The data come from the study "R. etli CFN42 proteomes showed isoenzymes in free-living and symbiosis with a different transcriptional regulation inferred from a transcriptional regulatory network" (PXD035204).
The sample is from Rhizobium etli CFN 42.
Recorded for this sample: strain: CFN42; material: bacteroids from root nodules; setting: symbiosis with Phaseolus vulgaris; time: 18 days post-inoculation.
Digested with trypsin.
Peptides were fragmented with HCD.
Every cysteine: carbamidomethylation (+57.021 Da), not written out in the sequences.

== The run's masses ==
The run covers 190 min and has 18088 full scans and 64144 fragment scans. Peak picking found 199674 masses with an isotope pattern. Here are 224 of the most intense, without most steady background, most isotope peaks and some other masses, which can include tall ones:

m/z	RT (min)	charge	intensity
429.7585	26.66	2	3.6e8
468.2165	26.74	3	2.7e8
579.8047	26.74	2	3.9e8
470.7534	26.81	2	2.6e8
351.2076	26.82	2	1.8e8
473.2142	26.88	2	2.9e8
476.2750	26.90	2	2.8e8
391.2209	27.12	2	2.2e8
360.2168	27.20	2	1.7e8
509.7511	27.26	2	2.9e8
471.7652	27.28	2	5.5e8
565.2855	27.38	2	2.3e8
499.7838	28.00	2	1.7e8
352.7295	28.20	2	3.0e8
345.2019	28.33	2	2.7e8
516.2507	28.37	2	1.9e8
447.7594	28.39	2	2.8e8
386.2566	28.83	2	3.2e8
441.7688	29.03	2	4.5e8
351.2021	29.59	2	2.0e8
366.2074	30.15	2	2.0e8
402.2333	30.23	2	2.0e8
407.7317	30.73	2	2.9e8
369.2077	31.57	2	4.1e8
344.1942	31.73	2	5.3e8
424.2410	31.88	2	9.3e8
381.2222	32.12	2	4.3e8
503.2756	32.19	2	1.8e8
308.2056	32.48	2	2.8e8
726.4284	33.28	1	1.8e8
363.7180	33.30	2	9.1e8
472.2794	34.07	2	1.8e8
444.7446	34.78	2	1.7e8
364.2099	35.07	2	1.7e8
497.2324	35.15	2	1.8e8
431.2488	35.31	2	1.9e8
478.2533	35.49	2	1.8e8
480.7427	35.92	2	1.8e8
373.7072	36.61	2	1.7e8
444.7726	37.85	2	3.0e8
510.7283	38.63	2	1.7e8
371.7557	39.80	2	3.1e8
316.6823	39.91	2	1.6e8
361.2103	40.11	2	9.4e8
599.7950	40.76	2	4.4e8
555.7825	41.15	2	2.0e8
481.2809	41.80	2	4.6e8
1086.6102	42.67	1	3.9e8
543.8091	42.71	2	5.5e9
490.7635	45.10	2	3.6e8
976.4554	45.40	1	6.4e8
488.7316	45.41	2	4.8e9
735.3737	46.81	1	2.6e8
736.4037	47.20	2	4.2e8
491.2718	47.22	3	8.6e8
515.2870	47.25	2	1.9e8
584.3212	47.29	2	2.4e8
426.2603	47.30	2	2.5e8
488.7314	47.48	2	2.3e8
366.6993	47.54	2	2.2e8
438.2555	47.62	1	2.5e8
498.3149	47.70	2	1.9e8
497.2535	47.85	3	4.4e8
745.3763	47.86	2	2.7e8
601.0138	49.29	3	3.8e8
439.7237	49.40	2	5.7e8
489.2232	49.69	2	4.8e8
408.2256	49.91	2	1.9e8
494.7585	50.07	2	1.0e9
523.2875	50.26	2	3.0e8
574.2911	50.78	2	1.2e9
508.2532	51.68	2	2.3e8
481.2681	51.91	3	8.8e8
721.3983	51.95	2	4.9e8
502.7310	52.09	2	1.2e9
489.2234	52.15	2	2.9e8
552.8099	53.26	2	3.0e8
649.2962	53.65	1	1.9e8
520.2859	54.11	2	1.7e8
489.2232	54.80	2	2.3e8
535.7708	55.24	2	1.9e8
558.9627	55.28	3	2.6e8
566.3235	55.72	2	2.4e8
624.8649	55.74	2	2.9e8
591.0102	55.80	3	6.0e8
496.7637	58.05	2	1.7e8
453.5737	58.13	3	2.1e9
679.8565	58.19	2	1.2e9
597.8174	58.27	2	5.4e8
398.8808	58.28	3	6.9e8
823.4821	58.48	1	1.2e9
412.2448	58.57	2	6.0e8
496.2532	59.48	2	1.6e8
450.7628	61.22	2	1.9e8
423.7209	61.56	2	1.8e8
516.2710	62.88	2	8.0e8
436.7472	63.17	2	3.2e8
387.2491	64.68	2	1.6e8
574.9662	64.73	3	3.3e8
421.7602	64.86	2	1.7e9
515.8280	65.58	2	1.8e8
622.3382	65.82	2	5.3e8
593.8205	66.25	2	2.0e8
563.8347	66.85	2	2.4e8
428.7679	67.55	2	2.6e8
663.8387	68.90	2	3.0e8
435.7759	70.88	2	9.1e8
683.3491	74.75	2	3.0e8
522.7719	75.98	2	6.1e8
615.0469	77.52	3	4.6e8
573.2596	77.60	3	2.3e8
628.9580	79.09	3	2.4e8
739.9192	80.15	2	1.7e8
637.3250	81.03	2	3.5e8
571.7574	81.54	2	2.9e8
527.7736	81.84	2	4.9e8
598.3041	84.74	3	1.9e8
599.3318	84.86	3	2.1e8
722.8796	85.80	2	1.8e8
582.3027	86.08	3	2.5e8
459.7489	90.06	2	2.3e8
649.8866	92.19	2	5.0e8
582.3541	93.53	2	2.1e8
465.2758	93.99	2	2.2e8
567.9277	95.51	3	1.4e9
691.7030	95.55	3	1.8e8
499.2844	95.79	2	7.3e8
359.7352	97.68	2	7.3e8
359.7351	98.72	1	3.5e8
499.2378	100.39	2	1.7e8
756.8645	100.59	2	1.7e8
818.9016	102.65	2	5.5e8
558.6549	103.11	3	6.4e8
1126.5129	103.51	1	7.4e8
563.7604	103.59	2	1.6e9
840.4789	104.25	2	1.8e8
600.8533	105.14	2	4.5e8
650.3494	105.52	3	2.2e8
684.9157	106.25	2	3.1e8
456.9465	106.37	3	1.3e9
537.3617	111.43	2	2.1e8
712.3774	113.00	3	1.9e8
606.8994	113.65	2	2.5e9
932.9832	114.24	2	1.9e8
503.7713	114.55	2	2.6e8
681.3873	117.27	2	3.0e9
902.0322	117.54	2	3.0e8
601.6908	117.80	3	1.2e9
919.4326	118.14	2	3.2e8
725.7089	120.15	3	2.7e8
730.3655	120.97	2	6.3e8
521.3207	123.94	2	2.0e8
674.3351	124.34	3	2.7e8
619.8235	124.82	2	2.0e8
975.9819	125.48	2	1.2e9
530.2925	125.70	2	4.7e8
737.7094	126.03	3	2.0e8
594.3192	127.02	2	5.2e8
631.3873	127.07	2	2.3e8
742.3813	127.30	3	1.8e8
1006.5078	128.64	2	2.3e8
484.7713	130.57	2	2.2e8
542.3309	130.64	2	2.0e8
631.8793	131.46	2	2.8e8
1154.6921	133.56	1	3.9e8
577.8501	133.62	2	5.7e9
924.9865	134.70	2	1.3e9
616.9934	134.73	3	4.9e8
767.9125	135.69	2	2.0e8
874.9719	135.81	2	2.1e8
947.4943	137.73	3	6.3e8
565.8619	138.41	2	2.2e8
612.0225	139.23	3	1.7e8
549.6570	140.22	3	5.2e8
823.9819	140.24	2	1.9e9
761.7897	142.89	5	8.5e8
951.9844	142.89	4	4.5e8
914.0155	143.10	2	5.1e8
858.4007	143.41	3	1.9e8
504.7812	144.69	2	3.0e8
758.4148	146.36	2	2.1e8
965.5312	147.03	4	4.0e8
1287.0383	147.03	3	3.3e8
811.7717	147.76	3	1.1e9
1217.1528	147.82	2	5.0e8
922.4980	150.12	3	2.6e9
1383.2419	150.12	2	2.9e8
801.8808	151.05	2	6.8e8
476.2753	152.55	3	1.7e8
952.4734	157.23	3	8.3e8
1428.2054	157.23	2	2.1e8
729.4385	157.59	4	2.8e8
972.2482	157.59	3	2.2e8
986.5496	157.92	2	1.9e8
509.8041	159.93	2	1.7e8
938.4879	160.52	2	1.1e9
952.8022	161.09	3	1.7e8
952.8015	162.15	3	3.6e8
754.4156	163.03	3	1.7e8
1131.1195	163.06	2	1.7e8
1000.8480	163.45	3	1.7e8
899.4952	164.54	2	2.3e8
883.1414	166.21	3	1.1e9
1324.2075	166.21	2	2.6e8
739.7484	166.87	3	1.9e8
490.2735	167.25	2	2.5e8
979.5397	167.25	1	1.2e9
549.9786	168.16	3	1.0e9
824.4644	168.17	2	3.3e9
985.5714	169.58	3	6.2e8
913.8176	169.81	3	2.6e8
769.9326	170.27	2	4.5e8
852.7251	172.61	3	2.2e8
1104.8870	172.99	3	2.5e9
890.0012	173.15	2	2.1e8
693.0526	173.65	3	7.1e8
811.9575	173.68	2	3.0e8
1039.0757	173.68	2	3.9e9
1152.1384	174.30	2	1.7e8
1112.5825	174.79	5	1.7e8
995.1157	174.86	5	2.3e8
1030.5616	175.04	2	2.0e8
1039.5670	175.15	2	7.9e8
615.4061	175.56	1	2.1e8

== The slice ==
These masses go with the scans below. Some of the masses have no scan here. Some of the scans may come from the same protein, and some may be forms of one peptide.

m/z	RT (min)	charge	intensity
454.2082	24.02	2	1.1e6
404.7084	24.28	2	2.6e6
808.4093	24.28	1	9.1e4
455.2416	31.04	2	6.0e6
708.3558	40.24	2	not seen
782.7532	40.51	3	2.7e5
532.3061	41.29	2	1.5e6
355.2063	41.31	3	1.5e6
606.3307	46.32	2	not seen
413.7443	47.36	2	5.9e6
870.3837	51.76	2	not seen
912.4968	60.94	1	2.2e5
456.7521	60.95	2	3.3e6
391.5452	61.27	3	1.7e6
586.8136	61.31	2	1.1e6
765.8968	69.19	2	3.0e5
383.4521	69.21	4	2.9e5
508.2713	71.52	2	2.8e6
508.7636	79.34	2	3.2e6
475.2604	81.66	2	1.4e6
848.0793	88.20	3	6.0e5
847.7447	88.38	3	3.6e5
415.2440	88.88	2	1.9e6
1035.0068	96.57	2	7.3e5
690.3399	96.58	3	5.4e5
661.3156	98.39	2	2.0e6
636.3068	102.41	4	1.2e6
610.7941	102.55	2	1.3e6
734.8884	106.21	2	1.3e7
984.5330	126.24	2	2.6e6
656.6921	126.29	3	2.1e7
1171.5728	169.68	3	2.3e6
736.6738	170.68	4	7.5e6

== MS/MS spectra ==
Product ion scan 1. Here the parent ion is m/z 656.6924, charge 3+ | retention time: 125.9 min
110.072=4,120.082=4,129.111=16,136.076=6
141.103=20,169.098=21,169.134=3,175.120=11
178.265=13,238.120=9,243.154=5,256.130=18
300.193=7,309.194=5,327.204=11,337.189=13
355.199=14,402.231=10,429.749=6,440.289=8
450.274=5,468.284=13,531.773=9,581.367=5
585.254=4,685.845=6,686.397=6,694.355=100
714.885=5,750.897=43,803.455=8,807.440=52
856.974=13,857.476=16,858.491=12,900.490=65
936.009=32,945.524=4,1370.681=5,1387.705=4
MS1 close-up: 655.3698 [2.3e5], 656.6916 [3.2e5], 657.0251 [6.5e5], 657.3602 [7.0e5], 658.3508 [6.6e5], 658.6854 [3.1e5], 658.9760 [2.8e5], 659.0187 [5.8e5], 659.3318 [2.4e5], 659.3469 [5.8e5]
Explained peaks: imm. F = 120.082, a2+ = 141.103, b2+ = 169.098, y1+ = 175.120, b3-H2O+ = 238.120, b3+ = 256.130, internal-SVL = 300.193, a4+ = 327.204, b4-H2O+ = 337.189, b4+ = 355.199, y6++ = 402.231, a5+ = 440.289, b5-H2O+ = 450.274, b5+ = 468.284, y9++ = 531.773, b6+ = 581.367, internal-PVEGSD = 585.254, y12-NH3++ = 685.845, y12++ = 694.355, y13++ = 750.897, y6+ = 803.455, y14++ = 807.440, y15++ = 856.974, y15++ M+1 = 857.476, y16++ = 900.490, y17++ = 936.009, y12-NH3+ = 1370.681, y12+ = 1387.705
First choice: PASVLLPVEGSDERFPVR
Est. probability: 99%

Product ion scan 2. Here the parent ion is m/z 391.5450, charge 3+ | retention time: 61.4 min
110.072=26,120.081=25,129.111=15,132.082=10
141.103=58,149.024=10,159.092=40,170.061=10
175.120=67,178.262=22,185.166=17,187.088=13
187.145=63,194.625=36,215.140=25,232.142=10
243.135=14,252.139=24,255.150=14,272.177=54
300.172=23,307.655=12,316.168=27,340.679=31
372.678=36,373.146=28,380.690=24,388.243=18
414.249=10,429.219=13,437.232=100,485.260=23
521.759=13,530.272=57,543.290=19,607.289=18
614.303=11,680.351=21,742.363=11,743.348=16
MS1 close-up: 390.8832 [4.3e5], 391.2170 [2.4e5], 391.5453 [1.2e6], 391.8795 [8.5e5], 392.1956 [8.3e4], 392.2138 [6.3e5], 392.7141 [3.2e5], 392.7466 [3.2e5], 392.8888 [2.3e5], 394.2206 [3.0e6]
Explained peaks: imm. W = 159.092, y1+ = 175.120, y3++ = 194.625, internal-LE-CO = 215.140, internal-LE = 243.135, y4++ = 252.139, a2+ = 272.177, b2+ = 300.172, y5-NH3++ = 307.655, y5++ = 316.168, y6++ = 380.690, y3+ = 388.243, y7++ = 437.232, y4-H2O+ = 485.260, y8-NH3++ = 521.759, y8++ = 530.272, y5-NH3+ = 614.303, y6-H2O+ = 742.363, y6-NH3+ = 743.348
First choice: IWLEQN[+0.9840]GRR
Est. probability: 99%

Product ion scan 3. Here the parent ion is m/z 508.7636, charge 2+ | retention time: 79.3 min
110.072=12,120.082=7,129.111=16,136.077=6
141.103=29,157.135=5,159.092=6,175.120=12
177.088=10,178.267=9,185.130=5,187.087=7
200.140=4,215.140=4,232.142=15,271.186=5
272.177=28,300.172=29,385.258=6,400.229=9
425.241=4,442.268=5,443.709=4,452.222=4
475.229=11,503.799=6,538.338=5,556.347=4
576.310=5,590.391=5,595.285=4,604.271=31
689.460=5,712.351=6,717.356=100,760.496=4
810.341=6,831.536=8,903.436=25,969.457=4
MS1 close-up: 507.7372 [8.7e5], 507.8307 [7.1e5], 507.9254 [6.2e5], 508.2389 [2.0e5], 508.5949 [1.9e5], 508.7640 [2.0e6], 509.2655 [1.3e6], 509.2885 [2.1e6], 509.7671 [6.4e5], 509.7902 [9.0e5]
Relative to scan 2, the neutral mass is about 156.10 Da lighter. Shared peaks include that scan's b2+ and y1+. Moved by the same mass, divided by the ion's charge: that scan's y3+ to 232.142 (y2+ here), y8++ to 452.222 (y7++ here).
Explained peaks: imm. W = 159.092, y1+ = 175.120, y2+ = 232.142, a2+ = 272.177, b2+ = 300.172, a3+ = 385.258, y7-NH3++ = 443.709, y7++ = 452.222, y4+ = 475.229, y5+ = 604.271, y6+ = 717.356, y7+ = 903.436
First choice: IWLEQN[+0.9840]GR
Est. probability: 95%

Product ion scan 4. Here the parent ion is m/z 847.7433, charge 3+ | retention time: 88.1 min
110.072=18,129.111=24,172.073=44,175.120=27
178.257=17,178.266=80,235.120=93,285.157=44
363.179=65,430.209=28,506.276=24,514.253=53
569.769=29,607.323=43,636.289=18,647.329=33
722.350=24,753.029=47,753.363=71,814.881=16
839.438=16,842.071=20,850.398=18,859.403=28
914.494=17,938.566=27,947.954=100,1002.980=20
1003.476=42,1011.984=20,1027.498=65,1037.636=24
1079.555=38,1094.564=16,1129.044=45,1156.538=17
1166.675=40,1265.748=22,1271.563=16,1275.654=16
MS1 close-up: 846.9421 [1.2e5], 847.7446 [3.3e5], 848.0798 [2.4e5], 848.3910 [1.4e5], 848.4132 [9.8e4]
Explained peaks: imm. H = 110.072, b2+ = 172.073, y1+ = 175.120, internal-PH = 235.120, b3+ = 285.157, internal-PHQ = 363.179, y7++ = 430.209, y4+ = 506.276, y9++ = 514.253, y10-H2O++ = 569.769, y5+ = 607.323, y11++ = 636.289, b6+ = 647.329, y6+ = 722.350, y20+++ = 753.029, y20+++ M+1 = 753.363, parent-NH3+++ = 842.071, y7+ = 859.403, b9+ = 914.494, y17++ = 947.954, y18-H2O++ = 1002.980, y18-NH3++ = 1003.476, y18++ = 1011.984, y9+ = 1027.498, y20++ = 1129.044, y10+ = 1156.538, y11+ = 1271.563
First choice: NGLPHQPVAVQEDEPAHDTPFSR
Est. probability: 99%

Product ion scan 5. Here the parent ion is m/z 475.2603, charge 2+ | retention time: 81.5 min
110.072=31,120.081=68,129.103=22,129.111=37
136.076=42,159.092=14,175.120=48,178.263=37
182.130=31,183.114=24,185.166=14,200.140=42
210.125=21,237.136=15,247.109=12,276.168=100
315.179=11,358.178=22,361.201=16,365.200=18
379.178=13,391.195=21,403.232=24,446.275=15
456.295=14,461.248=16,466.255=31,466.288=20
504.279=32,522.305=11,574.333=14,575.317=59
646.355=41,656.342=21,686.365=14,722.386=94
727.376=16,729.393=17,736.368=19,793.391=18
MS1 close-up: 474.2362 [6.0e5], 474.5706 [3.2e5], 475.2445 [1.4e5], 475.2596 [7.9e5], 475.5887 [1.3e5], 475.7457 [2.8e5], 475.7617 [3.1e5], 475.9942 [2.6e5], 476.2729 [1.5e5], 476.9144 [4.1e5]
Explained peaks: imm. F = 120.081, y1+ = 175.120, a2+ = 200.140, b2-H2O+ = 210.125, y2+ = 276.168, b3-NH3+ = 358.178, y3+ = 391.195, parent-H2O++ = 466.255, y4+ = 504.279, y5+ = 575.317, b6-H2O+ = 656.342, y6+ = 722.386
First choice: QVFALDTR
Est. probability: 99%

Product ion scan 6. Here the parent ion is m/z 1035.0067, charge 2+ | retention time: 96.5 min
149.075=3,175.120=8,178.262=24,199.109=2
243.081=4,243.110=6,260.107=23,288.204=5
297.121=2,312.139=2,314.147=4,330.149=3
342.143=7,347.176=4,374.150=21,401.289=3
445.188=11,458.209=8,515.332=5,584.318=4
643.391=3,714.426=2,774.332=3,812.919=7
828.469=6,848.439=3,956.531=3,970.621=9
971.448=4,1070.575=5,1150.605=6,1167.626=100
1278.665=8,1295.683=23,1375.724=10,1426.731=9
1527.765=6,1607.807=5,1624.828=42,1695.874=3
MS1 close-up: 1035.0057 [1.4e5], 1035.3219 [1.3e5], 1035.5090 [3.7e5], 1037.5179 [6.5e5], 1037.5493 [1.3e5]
Explained peaks: y1+ = 175.120, internal-PT = 199.109, b2-NH3+ = 243.081, internal-QN = 243.110, b2+ = 260.107, y2+ = 288.204, internal-PTM-H2O = 312.139, internal-QNA = 314.147, internal-PTM = 330.149, b3+ = 374.150, y3+ = 401.289, b4+ = 445.188, internal-PTMQ = 458.209, y4+ = 515.332, y10++ = 584.318, y5+ = 643.391, y6+ = 714.426, b7+ = 774.332, y14++ = 812.919, y7+ = 828.469, y15++ = 848.439, y8+ = 956.531, y9+ = 1070.575, y10-NH3+ = 1150.605, y10+ = 1167.626, y11-NH3+ = 1278.665, y11+ = 1295.683, y12+ = 1426.731, y13+ = 1527.765, y14-NH3+ = 1607.807, y14+ = 1624.828, y15+ = 1695.874
First choice: MQNAPTMQPNQNAQNILR
Est. probability: 99%

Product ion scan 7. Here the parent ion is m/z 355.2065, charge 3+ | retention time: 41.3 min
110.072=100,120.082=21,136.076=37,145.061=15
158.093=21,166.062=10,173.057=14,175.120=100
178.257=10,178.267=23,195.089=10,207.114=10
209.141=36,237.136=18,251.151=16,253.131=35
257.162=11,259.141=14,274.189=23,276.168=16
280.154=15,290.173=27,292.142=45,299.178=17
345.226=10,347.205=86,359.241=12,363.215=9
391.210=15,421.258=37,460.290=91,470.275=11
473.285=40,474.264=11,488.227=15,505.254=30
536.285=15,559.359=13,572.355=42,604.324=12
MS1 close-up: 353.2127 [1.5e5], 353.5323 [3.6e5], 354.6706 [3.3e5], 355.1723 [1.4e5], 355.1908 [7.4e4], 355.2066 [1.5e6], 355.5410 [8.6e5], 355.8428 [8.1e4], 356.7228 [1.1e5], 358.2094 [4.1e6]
Explained peaks: imm. H = 110.072, y1-NH3+ = 158.093, y1+ = 175.120, internal-GH = 195.089, internal-HV-CO = 209.141, internal-HV = 237.136, b5++ = 253.131, y2-NH3+ = 259.141, y2+ = 276.168, b3+ = 292.142, y3+ = 347.205, a4+ = 363.215, b4+ = 391.210, y4+ = 460.290, b5-NH3+ = 488.227, b5+ = 505.254, y5+ = 559.359, b6+ = 604.324
First choice: PGHVNVLATR
Est. probability: 99%

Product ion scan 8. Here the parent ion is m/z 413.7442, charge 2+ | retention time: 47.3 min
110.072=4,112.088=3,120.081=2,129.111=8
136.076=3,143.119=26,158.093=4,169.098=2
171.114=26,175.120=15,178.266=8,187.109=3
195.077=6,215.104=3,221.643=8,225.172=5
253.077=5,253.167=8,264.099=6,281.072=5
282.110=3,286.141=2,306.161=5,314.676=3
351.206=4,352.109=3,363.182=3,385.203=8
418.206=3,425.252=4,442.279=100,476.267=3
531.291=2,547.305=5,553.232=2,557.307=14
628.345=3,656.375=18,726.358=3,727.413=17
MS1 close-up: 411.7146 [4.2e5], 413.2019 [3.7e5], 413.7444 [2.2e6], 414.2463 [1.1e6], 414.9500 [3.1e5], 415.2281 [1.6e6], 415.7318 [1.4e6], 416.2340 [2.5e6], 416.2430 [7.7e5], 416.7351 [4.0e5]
Explained peaks: imm. R-NH3 = 112.088, a2+ = 143.119, y1-NH3+ = 158.093, internal-PA = 169.098, b2+ = 171.114, y1+ = 175.120, internal-VD-CO = 187.109, internal-VD = 215.104, y4++ = 221.643, internal-AVD = 286.141, y4-NH3+ = 425.252, y4+ = 442.279, y5+ = 557.307, y6+ = 656.375, y7+ = 727.413
First choice: VAVDPAVR
Est. probability: 99%

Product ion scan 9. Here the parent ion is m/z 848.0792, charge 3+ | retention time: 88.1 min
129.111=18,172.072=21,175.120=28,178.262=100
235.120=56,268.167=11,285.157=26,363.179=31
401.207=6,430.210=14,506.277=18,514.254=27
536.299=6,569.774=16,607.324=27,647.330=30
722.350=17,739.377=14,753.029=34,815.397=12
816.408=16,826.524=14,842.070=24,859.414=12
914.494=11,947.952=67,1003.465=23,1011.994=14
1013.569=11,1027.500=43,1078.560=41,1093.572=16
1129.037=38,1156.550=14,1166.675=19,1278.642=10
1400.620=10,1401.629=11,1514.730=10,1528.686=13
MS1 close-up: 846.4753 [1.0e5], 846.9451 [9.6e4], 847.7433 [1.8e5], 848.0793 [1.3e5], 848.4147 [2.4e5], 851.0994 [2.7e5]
Explained peaks: b2+ = 172.072, y1+ = 175.120, internal-PH = 235.120, internal-GLP = 268.167, b3+ = 285.157, internal-PHQ = 363.179, y7++ = 430.210, y4+ = 506.277, y9++ = 514.254, y10-H2O++ = 569.774, y5+ = 607.324, b6+ = 647.330, y6+ = 722.350, y20+++ = 753.029, parent-NH3+++ = 842.070, y7+ = 859.414, b9+ = 914.494, y17++ = 947.952, y18-NH3++ = 1003.465, y18++ = 1011.994, b10+ = 1013.569, y9+ = 1027.500, y20++ = 1129.037, y10+ = 1156.550, y12+ = 1400.620, y12+ M+1 = 1401.629, b14+ = 1514.730, y13+ = 1528.686
First choice: NGLPHQPVAVQEDEPAHDTPFSR via the M+1 peak
Est. probability: 99%

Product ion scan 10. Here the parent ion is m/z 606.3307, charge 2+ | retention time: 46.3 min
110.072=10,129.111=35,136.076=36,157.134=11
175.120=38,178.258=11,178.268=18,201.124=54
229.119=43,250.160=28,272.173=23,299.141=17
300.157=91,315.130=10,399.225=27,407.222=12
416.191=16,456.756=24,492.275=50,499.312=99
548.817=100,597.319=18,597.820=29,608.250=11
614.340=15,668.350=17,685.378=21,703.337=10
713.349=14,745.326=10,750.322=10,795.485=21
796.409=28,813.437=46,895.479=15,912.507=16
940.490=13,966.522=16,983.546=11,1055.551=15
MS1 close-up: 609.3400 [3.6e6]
Explained peaks: y1+ = 175.120, a2+ = 201.124, b2+ = 229.119, y2+ = 272.173, b3+ = 300.157, internal-QAD = 315.130, b4+ = 399.225, y7++ = 407.222, y8++ = 456.756, y9++ = 492.275, y4+ = 499.312, y10++ = 548.817, parent-NH3++ = 597.820, y5+ = 614.340, y6-NH3+ = 668.350, y6+ = 685.378, b7+ = 713.349, y7-NH3+ = 796.409, y7+ = 813.437, y8-NH3+ = 895.479, y8+ = 912.507, b9+ = 940.490, y9-NH3+ = 966.522, y9+ = 983.546
First choice: DIAVQADARPR
Est. probability: 99%

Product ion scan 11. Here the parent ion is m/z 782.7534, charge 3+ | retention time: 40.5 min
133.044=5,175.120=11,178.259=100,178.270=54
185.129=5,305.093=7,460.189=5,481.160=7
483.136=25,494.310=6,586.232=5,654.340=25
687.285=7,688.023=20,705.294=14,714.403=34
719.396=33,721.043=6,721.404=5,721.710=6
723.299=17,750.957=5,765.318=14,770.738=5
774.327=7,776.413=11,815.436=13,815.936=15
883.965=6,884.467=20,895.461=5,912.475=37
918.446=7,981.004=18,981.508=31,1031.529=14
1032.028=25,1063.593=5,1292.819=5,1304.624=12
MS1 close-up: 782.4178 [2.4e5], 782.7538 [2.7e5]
Explained peaks: y1+ = 175.120, b2+ = 185.129, y19+++ = 688.023, y13++ = 714.403, y20+++ = 721.043, parent-H2O+++ = 776.413, y15++ = 815.436, y15++ M+1 = 815.936, y16++ = 883.965, y16++ M+1 = 884.467, y17++ = 912.475, b9+ = 918.446, y18++ = 981.004, y18++ M+1 = 981.508, y19++ = 1031.529, y19++ M+1 = 1032.028
First choice: ALVTHGHSDHARPGHVNVLATR via the M+1 peak
Est. probability: 90%

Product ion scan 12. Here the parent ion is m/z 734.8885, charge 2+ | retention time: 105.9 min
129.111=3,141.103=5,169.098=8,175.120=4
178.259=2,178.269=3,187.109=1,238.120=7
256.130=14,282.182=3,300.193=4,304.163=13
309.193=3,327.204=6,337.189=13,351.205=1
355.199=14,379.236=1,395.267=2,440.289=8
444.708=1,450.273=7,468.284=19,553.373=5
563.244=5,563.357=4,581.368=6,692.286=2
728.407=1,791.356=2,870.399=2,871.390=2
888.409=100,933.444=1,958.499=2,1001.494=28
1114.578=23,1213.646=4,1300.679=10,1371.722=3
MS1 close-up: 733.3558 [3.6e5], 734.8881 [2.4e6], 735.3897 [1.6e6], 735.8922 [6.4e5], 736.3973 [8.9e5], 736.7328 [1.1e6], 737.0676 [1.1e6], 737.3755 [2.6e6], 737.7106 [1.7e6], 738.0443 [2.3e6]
Against scan 1, the neutral mass is about 499.29 Da lighter. Shared peaks include that scan's b2+, b3+, b4+, b5+, b6+ and y1+. Moved by the same mass, divided by the ion's charge: that scan's y6+ to 304.163 (y2+ here), y12+ to 888.409 (y8+ here), y12++ to 444.708 (y8++ here).
Explained peaks: a2+ = 141.103, b2+ = 169.098, y1+ = 175.120, internal-SV = 187.109, b3-H2O+ = 238.120, b3+ = 256.130, internal-SVL-H2O = 282.182, internal-SVL = 300.193, y2+ = 304.163, a4+ = 327.204, b4-H2O+ = 337.189, b4+ = 355.199, a5+ = 440.289, y8++ = 444.708, b5-H2O+ = 450.273, b5+ = 468.284, a6+ = 553.373, y5+ = 563.244, b6-H2O+ = 563.357, b6+ = 581.368, y6+ = 692.286, y7+ = 791.356, y8-H2O+ = 870.399, y8-NH3+ = 871.390, y8+ = 888.409, y9+ = 1001.494, y10+ = 1114.578, y11+ = 1213.646, y12+ = 1300.679, y13+ = 1371.722
First choice: PASVLLPVEGSDER
Est. probability: 99%

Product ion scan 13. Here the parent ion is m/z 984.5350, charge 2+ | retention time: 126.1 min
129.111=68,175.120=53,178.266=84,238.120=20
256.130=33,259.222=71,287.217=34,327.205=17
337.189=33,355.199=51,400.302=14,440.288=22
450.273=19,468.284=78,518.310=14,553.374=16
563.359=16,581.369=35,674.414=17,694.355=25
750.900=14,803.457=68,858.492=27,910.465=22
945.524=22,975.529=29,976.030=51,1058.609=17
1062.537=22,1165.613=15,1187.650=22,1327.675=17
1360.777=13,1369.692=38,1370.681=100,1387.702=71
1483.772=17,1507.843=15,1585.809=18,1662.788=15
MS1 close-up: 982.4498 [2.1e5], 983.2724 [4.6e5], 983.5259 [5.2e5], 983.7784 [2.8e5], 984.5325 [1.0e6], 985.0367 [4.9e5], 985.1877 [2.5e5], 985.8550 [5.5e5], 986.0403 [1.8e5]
Same neutral mass as scan 1, in a different charge state and at about the same time. The peaks in common include that scan's b4+, b5+, b6+, y1+, y6+, y12+, y12++ and y13++.
Explained peaks: y1+ = 175.120, b3-H2O+ = 238.120, b3+ = 256.130, a4+ = 327.205, b4-H2O+ = 337.189, b4+ = 355.199, a5+ = 440.288, b5-H2O+ = 450.273, b5+ = 468.284, y4+ = 518.310, a6+ = 553.374, b6-H2O+ = 563.359, b6+ = 581.369, y5+ = 674.414, y12++ = 694.355, y13++ = 750.900, y6+ = 803.457, parent-H2O++ = 975.529, parent-NH3++ = 976.030, y9+ = 1062.537, b12+ = 1165.613, y12-H2O+ = 1369.692, y12-NH3+ = 1370.681, y12+ = 1387.702, y13-NH3+ = 1483.772
First choice: PASVLLPVEGSDERFPVR
Est. probability: 99%

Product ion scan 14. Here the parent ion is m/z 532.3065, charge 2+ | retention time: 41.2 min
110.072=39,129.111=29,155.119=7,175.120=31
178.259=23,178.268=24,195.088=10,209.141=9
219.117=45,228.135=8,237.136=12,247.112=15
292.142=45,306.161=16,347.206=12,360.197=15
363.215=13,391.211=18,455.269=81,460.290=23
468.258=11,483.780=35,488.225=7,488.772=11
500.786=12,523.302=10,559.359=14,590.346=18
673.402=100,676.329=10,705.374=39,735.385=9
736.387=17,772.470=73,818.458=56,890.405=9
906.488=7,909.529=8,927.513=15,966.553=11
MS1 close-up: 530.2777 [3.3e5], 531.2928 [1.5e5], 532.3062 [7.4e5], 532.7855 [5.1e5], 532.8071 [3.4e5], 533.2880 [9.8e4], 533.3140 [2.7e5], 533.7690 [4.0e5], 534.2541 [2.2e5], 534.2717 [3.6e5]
Same neutral mass as scan 7, in a different charge state and at about the same time. The peaks in common include that scan's b3+, b4+, y1+, y3+, y4+ and y5+.
Explained peaks: imm. H = 110.072, y1+ = 175.120, internal-GH = 195.088, internal-HV-CO = 209.141, internal-HV = 237.136, b3+ = 292.142, y3+ = 347.206, a4+ = 363.215, b4+ = 391.211, y8++ = 455.269, y4+ = 460.290, y9++ = 483.780, b5-NH3+ = 488.225, parent-H2O++ = 523.302, y5+ = 559.359, y6+ = 673.402, y7+ = 772.470, y8+ = 909.529, y9+ = 966.553
First choice: PGHVNVLATR
Est. probability: 99%

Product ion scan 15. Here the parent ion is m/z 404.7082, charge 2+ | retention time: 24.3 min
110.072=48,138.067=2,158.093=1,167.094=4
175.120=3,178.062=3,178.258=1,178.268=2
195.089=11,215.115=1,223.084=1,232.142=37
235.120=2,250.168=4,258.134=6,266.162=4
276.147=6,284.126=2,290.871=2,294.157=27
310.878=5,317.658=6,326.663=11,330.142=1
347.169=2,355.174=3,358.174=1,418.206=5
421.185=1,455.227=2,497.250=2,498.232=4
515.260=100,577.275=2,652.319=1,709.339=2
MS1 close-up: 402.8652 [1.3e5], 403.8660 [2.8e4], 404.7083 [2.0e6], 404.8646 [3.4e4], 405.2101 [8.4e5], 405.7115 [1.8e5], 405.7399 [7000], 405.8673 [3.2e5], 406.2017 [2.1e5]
Explained peaks: imm. H = 110.072, y1-NH3+ = 158.093, internal-GH-CO = 167.094, y1+ = 175.120, internal-GH = 195.089, y2-NH3+ = 215.115, y2+ = 232.142, internal-HP = 235.120, y5++ = 258.134, a3+ = 266.162, b3-H2O+ = 276.147, internal-PAD = 284.126, b3+ = 294.157, y6-H2O++ = 317.658, y6++ = 326.663, y3-NH3+ = 330.142, y3+ = 347.169, y7++ = 355.174, y4+ = 418.206, internal-HPAD = 421.185, y5-H2O+ = 497.250, y5-NH3+ = 498.232, y5+ = 515.260, b6+ = 577.275, y6+ = 652.319, y7+ = 709.339
First choice: VGHPADGR
Est. probability: 99%

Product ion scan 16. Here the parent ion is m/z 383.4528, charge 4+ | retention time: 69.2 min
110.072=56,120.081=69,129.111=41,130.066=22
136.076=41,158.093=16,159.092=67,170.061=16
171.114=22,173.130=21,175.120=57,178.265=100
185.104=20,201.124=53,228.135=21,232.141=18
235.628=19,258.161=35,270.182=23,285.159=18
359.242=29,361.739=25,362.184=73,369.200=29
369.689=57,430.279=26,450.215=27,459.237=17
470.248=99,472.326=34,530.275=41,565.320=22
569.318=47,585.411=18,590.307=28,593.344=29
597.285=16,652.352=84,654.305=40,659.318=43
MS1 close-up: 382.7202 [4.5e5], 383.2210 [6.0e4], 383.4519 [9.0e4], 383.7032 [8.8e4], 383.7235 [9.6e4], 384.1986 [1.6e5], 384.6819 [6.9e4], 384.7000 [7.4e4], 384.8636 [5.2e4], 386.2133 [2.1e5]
Explained peaks: imm. H = 110.072, y1-NH3+ = 158.093, imm. W = 159.092, internal-VT-CO = 173.130, y1+ = 175.120, y3++ = 185.104, internal-VT = 201.124, y2+ = 232.141, y4++ = 235.628, y5++ = 285.159, b3-H2O+ = 362.184, y3+ = 369.200, y6-NH3++ = 369.689, b4-H2O+ = 459.237, y4+ = 470.248, b5-H2O+ = 530.275, y5+ = 569.318, b6-H2O+ = 659.318
First choice: ELHPAEVWVTHGR
Est. probability: 90%

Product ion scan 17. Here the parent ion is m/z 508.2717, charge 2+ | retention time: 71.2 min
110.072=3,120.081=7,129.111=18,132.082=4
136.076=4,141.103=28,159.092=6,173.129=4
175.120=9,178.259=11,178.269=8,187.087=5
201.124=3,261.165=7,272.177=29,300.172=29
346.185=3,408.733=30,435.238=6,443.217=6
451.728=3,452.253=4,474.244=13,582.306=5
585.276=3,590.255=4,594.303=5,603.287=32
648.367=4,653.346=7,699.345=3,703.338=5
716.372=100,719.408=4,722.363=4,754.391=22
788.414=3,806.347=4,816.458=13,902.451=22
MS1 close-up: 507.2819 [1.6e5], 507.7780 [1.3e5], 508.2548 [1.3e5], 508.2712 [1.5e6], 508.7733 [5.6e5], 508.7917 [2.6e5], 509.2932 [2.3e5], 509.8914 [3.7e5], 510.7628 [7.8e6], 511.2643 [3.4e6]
Against scan 3, this peptide measures about 0.98 Da lighter. The peaks in common include scan 3's b2+ and y1+. Moved by the same mass, divided by the ion's charge: scan 3's y4+ to 474.244, y5+ to 603.287, y6+ to 716.372, y7+ to 902.451, y7++ to 451.728.
Explained peaks: imm. W = 159.092, y1+ = 175.120, a2+ = 272.177, b2+ = 300.172, y3+ = 346.185, y7-NH3++ = 443.217, y7++ = 451.728, y4+ = 474.244, y5-H2O+ = 585.276, y5+ = 603.287, y6-NH3+ = 699.345, y6+ = 716.372, y7+ = 902.451
First choice: IWLEQNGR
Est. probability: 99%

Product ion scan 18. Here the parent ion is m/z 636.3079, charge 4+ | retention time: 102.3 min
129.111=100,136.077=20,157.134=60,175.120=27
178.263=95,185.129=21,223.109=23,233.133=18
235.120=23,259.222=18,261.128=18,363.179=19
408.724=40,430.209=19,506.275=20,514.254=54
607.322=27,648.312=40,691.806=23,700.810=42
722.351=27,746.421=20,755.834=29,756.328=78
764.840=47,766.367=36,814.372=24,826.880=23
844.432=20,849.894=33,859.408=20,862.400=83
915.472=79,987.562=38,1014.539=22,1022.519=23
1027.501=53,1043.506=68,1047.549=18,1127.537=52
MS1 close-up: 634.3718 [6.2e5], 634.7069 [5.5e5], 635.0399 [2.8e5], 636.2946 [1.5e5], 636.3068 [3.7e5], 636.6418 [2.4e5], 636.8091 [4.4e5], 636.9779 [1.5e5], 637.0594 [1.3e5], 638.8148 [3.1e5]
Against scan 4, the neutral mass is about 0.99 Da heavier. The peaks in common include scan 4's y1+, y4+, y5+, y6+, y7+, y7++, y9+ and y9++. Moved by the same mass: that scan's b6+ to 648.312, b9+ to 915.472.
Explained peaks: y1+ = 175.120, internal-PH = 235.120, internal-PHQ = 363.179, y7++ = 430.209, y4+ = 506.275, y9++ = 514.254, y5+ = 607.322, b6+ = 648.312, y12-H2O++ = 691.806, y12++ = 700.810, y6+ = 722.351, y13-H2O++ = 755.834, y13-NH3++ = 756.328, y13++ = 764.840, y14++ = 814.372, b8+ = 844.432, y15++ = 849.894, y7+ = 859.408, b9+ = 915.472, b10+ = 1014.539, y9+ = 1027.501
First choice: N[+0.9840]GLPHQPVAVQEDEPAHDTPFSR
Est. probability: 80%
Could also be: NGLPHQ[+0.9840]PVAVQEDEPAHDTPFSR - 10%
The doubt is over which residue is modified.

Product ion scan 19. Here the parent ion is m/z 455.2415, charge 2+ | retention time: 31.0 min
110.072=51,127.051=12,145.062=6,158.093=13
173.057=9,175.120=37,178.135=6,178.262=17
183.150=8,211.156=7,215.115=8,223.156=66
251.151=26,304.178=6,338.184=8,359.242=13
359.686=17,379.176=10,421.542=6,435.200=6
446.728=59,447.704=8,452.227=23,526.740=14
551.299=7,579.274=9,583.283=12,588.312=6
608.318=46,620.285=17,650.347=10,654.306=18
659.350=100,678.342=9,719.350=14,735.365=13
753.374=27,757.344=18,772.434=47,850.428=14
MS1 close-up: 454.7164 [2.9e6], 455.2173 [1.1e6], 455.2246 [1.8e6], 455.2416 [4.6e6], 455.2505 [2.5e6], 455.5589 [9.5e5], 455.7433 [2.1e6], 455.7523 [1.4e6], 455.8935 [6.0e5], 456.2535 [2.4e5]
Explained peaks: y1-NH3+ = 158.093, y1+ = 175.120, y2-NH3+ = 215.115, parent-NH3++ = 446.728, b4+ = 579.274, a5+ = 650.347, y5+ = 654.306, b5+ = 678.342, b6+ = 735.365, y6+ = 753.374
First choice: RVYCVGR
Est. probability: 99%

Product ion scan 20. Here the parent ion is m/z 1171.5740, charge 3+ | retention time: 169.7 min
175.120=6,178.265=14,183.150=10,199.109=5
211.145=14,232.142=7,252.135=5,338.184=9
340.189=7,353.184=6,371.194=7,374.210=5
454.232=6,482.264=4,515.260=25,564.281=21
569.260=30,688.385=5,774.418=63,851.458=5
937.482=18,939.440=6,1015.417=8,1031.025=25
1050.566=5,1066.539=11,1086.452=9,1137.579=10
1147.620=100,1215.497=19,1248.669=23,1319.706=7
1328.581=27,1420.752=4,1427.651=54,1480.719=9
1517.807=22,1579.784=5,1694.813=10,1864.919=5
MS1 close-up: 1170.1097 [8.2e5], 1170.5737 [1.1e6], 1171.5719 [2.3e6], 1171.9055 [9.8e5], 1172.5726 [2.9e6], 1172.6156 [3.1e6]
Explained peaks: y1+ = 175.120, internal-PL-CO = 183.150, internal-PT = 199.109, internal-PL = 211.145, y2+ = 338.184, internal-PLE = 340.189, internal-PTAT = 371.194, internal-PLY = 374.210, internal-PLEN = 454.232, y4+ = 564.281, internal-PLEND = 569.260, y6+ = 774.418, y7+ = 937.482, b9+ = 1015.417, y8+ = 1050.566, b10+ = 1086.452, y9+ = 1147.620, b11+ = 1215.497, y10+ = 1248.669, y11+ = 1319.706, b12+ = 1328.581, y12+ = 1420.752, b13+ = 1427.651, y13+ = 1517.807
First choice: DDYGVQEAHAEIVPLENDPTATPLYPLPEYR
Est. probability: 99%

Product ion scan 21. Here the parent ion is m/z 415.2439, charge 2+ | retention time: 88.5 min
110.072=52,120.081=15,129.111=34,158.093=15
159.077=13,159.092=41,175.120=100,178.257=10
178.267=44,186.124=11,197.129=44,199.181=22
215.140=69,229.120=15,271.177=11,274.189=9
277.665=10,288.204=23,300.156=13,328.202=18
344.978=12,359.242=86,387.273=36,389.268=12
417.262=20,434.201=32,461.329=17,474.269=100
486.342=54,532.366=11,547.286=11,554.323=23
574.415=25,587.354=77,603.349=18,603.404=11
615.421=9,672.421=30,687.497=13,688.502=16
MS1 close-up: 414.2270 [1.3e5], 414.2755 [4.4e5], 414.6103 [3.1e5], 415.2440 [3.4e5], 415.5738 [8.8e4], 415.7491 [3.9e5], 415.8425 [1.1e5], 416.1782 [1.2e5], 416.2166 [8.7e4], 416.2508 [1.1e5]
Explained peaks: y1-NH3+ = 158.093, y1+ = 175.120, a2+ = 215.140, internal-LD = 229.120, y2-NH3+ = 271.177, y2+ = 288.204, internal-LDA = 300.156, y3+ = 359.242, y4+ = 474.269, y5+ = 587.354
First choice: EILDAIR
Est. probability: 98%

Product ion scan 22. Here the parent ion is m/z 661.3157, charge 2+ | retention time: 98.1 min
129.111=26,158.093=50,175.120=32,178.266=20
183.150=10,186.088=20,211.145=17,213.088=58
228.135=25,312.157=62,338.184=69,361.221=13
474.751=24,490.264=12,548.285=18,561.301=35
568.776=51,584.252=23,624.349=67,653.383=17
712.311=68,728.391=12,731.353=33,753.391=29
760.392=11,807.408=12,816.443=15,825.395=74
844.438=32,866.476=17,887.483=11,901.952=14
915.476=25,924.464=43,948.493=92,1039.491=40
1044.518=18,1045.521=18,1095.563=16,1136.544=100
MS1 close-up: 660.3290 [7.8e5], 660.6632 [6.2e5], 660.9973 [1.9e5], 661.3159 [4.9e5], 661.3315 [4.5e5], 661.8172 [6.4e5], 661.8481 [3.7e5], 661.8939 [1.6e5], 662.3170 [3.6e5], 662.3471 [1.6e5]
Explained peaks: a2+ = 158.093, y1+ = 175.120, b2+ = 186.088, internal-PD = 213.088, internal-PDV = 312.157, y2+ = 338.184, y9++ = 568.776, y4+ = 584.252, y5+ = 712.311, y6+ = 825.395, y7+ = 924.464, y8+ = 1039.491, y9+ = 1136.544
First choice: NAPDVIQMDYR
Est. probability: 99%
Further peaks fit a co-eluting peptide: RISEMGGLAEQM[+15.9949]VAESVR (3+), giving y3+ = 361.221, y4+ = 490.264, y5+ = 561.301, b7+ = 731.353, y7+ = 807.408, b8+ = 844.438, b9+ = 915.476, b10+ = 1044.518

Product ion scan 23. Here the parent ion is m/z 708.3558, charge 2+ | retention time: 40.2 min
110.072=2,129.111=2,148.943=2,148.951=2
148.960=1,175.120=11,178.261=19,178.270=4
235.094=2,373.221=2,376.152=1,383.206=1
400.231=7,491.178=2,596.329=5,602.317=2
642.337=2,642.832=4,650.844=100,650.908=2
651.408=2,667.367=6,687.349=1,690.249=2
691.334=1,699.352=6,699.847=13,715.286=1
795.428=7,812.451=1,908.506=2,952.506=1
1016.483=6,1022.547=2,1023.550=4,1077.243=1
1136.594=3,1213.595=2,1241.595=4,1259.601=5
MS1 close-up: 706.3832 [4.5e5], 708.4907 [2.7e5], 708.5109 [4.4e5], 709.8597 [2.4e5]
Explained peaks: y1+ = 175.120, a2+ = 235.094, y3-NH3+ = 383.206, y3+ = 400.231, b4+ = 491.178, y5-NH3+ = 596.329, y11++ = 642.832, y6-NH3+ = 667.367, parent-H2O++ = 699.352, parent-NH3++ = 699.847, b6-NH3+ = 715.286, y7-NH3+ = 795.428, y7+ = 812.451, y8-NH3+ = 908.506, b9+ = 1016.483, y9-NH3+ = 1022.547, y10-NH3+ = 1136.594, a11+ = 1213.595, b11+ = 1241.595
First choice: MMNNLQAGRPQR
Est. probability: 90%

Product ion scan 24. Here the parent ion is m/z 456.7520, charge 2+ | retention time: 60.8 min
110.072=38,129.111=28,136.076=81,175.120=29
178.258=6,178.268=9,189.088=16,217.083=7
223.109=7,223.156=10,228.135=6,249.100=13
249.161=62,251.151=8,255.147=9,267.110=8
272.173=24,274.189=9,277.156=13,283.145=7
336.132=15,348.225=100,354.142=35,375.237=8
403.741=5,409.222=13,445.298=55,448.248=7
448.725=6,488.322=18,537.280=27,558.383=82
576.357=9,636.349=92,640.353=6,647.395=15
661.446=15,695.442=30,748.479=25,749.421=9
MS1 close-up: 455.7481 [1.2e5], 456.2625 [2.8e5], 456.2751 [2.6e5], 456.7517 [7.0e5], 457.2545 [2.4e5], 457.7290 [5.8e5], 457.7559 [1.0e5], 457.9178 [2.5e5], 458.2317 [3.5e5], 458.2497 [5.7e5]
Explained peaks: imm. Y = 136.076, y1+ = 175.120, internal-VQ = 228.135, a2+ = 249.161, b2+ = 277.156, y3+ = 409.222, y4+ = 537.280, y5+ = 636.349
First choice: YIVQYAR
Est. probability: 98%

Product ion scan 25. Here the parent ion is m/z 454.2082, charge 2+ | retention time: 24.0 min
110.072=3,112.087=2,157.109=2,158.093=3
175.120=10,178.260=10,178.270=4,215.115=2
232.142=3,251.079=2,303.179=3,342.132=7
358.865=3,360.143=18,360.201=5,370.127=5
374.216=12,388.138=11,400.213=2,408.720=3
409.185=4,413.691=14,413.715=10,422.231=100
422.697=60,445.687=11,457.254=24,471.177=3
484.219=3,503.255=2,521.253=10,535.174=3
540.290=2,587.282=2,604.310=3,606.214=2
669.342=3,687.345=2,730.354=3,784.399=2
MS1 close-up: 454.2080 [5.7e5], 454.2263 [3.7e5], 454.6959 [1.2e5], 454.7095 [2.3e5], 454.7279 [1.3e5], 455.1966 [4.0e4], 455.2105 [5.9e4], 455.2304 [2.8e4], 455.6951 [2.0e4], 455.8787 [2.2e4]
Explained peaks: imm. R-NH3 = 112.087, y1-H2O+ = 157.109, y1-NH3+ = 158.093, y1+ = 175.120, y2-NH3+ = 215.115, y2+ = 232.142, y3+ = 303.179, y4+ = 360.201, parent-NH3++ = 445.687
First choice: REM[+15.9949]DGAGR
Est. probability: 90%

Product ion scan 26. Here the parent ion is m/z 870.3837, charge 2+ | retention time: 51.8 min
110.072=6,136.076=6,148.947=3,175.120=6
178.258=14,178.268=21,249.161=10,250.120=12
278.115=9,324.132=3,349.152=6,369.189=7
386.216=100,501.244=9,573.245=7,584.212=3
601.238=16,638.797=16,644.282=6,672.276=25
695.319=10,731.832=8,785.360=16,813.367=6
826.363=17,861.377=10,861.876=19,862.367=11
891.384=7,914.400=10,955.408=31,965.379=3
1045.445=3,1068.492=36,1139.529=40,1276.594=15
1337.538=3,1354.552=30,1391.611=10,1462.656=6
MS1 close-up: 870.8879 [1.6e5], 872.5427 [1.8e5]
Explained peaks: imm. H = 110.072, imm. Y = 136.076, y1+ = 175.120, a2+ = 250.120, b2+ = 278.115, internal-ADH = 324.132, b3+ = 349.152, y3-NH3+ = 369.189, y3+ = 386.216, y4+ = 501.244, a5+ = 573.245, b5-NH3+ = 584.212, b5+ = 601.238, y11++ = 638.797, a6+ = 644.282, b6+ = 672.276, y6+ = 695.319, y13++ = 731.832, b7+ = 785.360, y14++ = 813.367, y7+ = 826.363, parent-H2O++ = 861.377, parent-NH3++ = 861.876, b8+ = 914.400, y8+ = 955.408, b9+ = 1045.445, y9+ = 1068.492, y10+ = 1139.529, y11+ = 1276.594, b12-NH3+ = 1337.538, b12+ = 1354.552, y12+ = 1391.611, y13+ = 1462.656
First choice: NYADHAIEMGHDPNR
Est. probability: 99%

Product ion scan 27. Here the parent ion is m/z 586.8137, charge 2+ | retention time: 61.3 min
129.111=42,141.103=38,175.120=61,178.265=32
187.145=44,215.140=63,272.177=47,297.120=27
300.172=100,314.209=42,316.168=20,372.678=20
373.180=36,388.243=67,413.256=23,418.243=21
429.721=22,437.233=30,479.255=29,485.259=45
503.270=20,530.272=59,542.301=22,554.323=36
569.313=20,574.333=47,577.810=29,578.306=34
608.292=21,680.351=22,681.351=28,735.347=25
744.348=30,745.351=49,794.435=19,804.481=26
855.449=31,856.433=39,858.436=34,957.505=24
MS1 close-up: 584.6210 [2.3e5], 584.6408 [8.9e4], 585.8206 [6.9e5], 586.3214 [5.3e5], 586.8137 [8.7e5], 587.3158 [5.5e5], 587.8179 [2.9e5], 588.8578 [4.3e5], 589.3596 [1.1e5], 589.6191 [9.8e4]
The same neutral mass as scan 2, in a different charge state and at about the same time. Shared peaks include scan 2's b2+, y1+, y3+, y5++, y7++ and y8++.
Explained peaks: y1+ = 175.120, a2+ = 272.177, b2+ = 300.172, y5++ = 316.168, y3+ = 388.243, b3+ = 413.256, y7++ = 437.233, y4-H2O+ = 485.259, y4+ = 503.270, y8++ = 530.272, b4+ = 542.301, parent-H2O++ = 577.810, parent-NH3++ = 578.306, y7-H2O+ = 855.449, y7-NH3+ = 856.433
First choice: IWLEQN[+0.9840]GRR
Est. probability: 80%
Could also be: IWLEQ[+0.9840]NGRR - 20%
The doubt is over which residue is modified.

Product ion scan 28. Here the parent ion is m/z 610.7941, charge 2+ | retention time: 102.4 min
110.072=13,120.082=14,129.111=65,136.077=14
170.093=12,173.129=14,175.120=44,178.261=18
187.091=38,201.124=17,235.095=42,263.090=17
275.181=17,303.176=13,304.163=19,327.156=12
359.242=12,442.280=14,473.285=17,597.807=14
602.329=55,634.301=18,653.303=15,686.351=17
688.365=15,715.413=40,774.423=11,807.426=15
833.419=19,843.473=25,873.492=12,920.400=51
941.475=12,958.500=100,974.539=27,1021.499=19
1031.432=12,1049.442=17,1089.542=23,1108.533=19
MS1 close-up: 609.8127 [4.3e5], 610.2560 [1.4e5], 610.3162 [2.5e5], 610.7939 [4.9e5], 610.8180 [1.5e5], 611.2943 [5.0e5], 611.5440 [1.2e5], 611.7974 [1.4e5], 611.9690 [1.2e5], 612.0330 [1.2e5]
Explained peaks: y1+ = 175.120, a2+ = 235.095, b2+ = 263.090, y3+ = 359.242, y4+ = 473.285, y5+ = 602.329, y6+ = 715.413, y7+ = 843.473, y8-NH3+ = 941.475, y8+ = 958.500, y9+ = 1089.542
First choice: MMDQIENLAR
Est. probability: 99%

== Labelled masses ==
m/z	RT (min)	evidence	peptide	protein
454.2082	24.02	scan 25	REM[+15.9949]DGAGR	Hypothetical conserved protein (Q2K3P0)
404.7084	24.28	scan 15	VGHPADGR	Probable fumarylpyruvate hydrolase protein (Q2K6R4)
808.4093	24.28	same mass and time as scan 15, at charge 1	VGHPADGR	Probable fumarylpyruvate hydrolase protein (Q2K6R4)
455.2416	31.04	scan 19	RVYCVGR	Probable fumarylpyruvate hydrolase protein (Q2K6R4)
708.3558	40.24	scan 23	MMNNLQAGRPQR	Hypothetical conserved protein (Q2K3P0)
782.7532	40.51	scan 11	ALVTHGHSDHARPGHVNVLATR via the M+1 peak	Exonuclease protein involved in mRNA processing (Q2KB18)
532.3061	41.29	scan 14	PGHVNVLATR	Exonuclease protein involved in mRNA processing (Q2KB18)
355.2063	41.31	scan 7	PGHVNVLATR	Exonuclease protein involved in mRNA processing (Q2KB18)
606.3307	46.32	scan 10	DIAVQADARPR	Hypothetical conserved protein (Q2K3P0)
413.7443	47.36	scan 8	VAVDPAVR	Hypothetical conserved protein (Q2K3P0)
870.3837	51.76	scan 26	NYADHAIEMGHDPNR	Probable fumarylpyruvate hydrolase protein (Q2K6R4)
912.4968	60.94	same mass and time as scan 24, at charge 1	YIVQYAR	Probable sugar ABC transporter, substrate-binding protein (Q2KE28)
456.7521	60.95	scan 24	YIVQYAR	Probable sugar ABC transporter, substrate-binding protein (Q2KE28)
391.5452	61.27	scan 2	IWLEQN[+0.9840]GRR	Probable fumarylpyruvate hydrolase protein (Q2K6R4)
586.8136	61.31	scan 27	IWLEQN[+0.9840]GRR (site uncertain)	Probable fumarylpyruvate hydrolase protein (Q2K6R4)
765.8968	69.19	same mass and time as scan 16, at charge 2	ELHPAEVWVTHGR	Exonuclease protein involved in mRNA processing (Q2KB18)
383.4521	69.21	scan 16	ELHPAEVWVTHGR	Exonuclease protein involved in mRNA processing (Q2KB18)
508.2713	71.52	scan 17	IWLEQNGR	Probable fumarylpyruvate hydrolase protein (Q2K6R4)
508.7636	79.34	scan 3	IWLEQN[+0.9840]GR	Probable fumarylpyruvate hydrolase protein (Q2K6R4)
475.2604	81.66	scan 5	QVFALDTR	Hypothetical conserved protein (Q2K3P0)
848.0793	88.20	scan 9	NGLPHQPVAVQEDEPAHDTPFSR via the M+1 peak	Hypothetical conserved protein (Q2K3P0)
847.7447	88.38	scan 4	NGLPHQPVAVQEDEPAHDTPFSR	Hypothetical conserved protein (Q2K3P0)
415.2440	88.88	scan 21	EILDAIR	Hypothetical conserved protein (Q2K3P0)
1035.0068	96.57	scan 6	MQNAPTMQPNQNAQNILR	Hypothetical conserved protein (Q2K3P0)
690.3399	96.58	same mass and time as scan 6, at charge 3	MQNAPTMQPNQNAQNILR	Hypothetical conserved protein (Q2K3P0)
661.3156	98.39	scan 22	NAPDVIQMDYR	Probable sugar ABC transporter, substrate-binding protein (Q2KE28)
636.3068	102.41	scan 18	N[+0.9840]GLPHQPVAVQEDEPAHDTPFSR (site uncertain)	Hypothetical conserved protein (Q2K3P0)
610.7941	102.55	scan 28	MMDQIENLAR	Hypothetical conserved protein (Q2K3P0)
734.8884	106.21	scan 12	PASVLLPVEGSDER	Probable fumarylpyruvate hydrolase protein (Q2K6R4)
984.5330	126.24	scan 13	PASVLLPVEGSDERFPVR	Probable fumarylpyruvate hydrolase protein (Q2K6R4)
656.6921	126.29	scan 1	PASVLLPVEGSDERFPVR	Probable fumarylpyruvate hydrolase protein (Q2K6R4)
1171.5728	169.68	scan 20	DDYGVQEAHAEIVPLENDPTATPLYPLPEYR	Hypothetical conserved protein (Q2K3P0)
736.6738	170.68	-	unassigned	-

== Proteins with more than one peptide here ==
- Scans 1, 2, 3, 12, 13, 15, 17, 19, 26 and 27: 7 peptides of Probable fumarylpyruvate hydrolase protein (RHE_CH02701, Q2K6R4). These scans cover residues 11-50 and 151-167 of its 231 residues.
- Scans 4, 5, 6, 8, 9, 10, 18, 20, 21, 23, 25 and 28: 10 peptides of Hypothetical conserved protein (RHE_CH03798, Q2K3P0). These scans cover residues 106-128, 196-203, 263-273, 349-379, 449-456, 569-586, 593-602, 619-630, 763-770 and 857-863 of its 886 residues.
- Scans 7, 11, 14 and 16: 3 peptides of Exonuclease protein involved in mRNA processing (RHE_CH01163, Q2KB18). These scans cover residues 32-53 and 296-308 of its 336 residues.
- Scans 22 and 24: 2 peptides of Probable sugar ABC transporter, substrate-binding protein (RHE_CH00082, Q2KE28). These scans cover residues 86-103 of its 428 residues.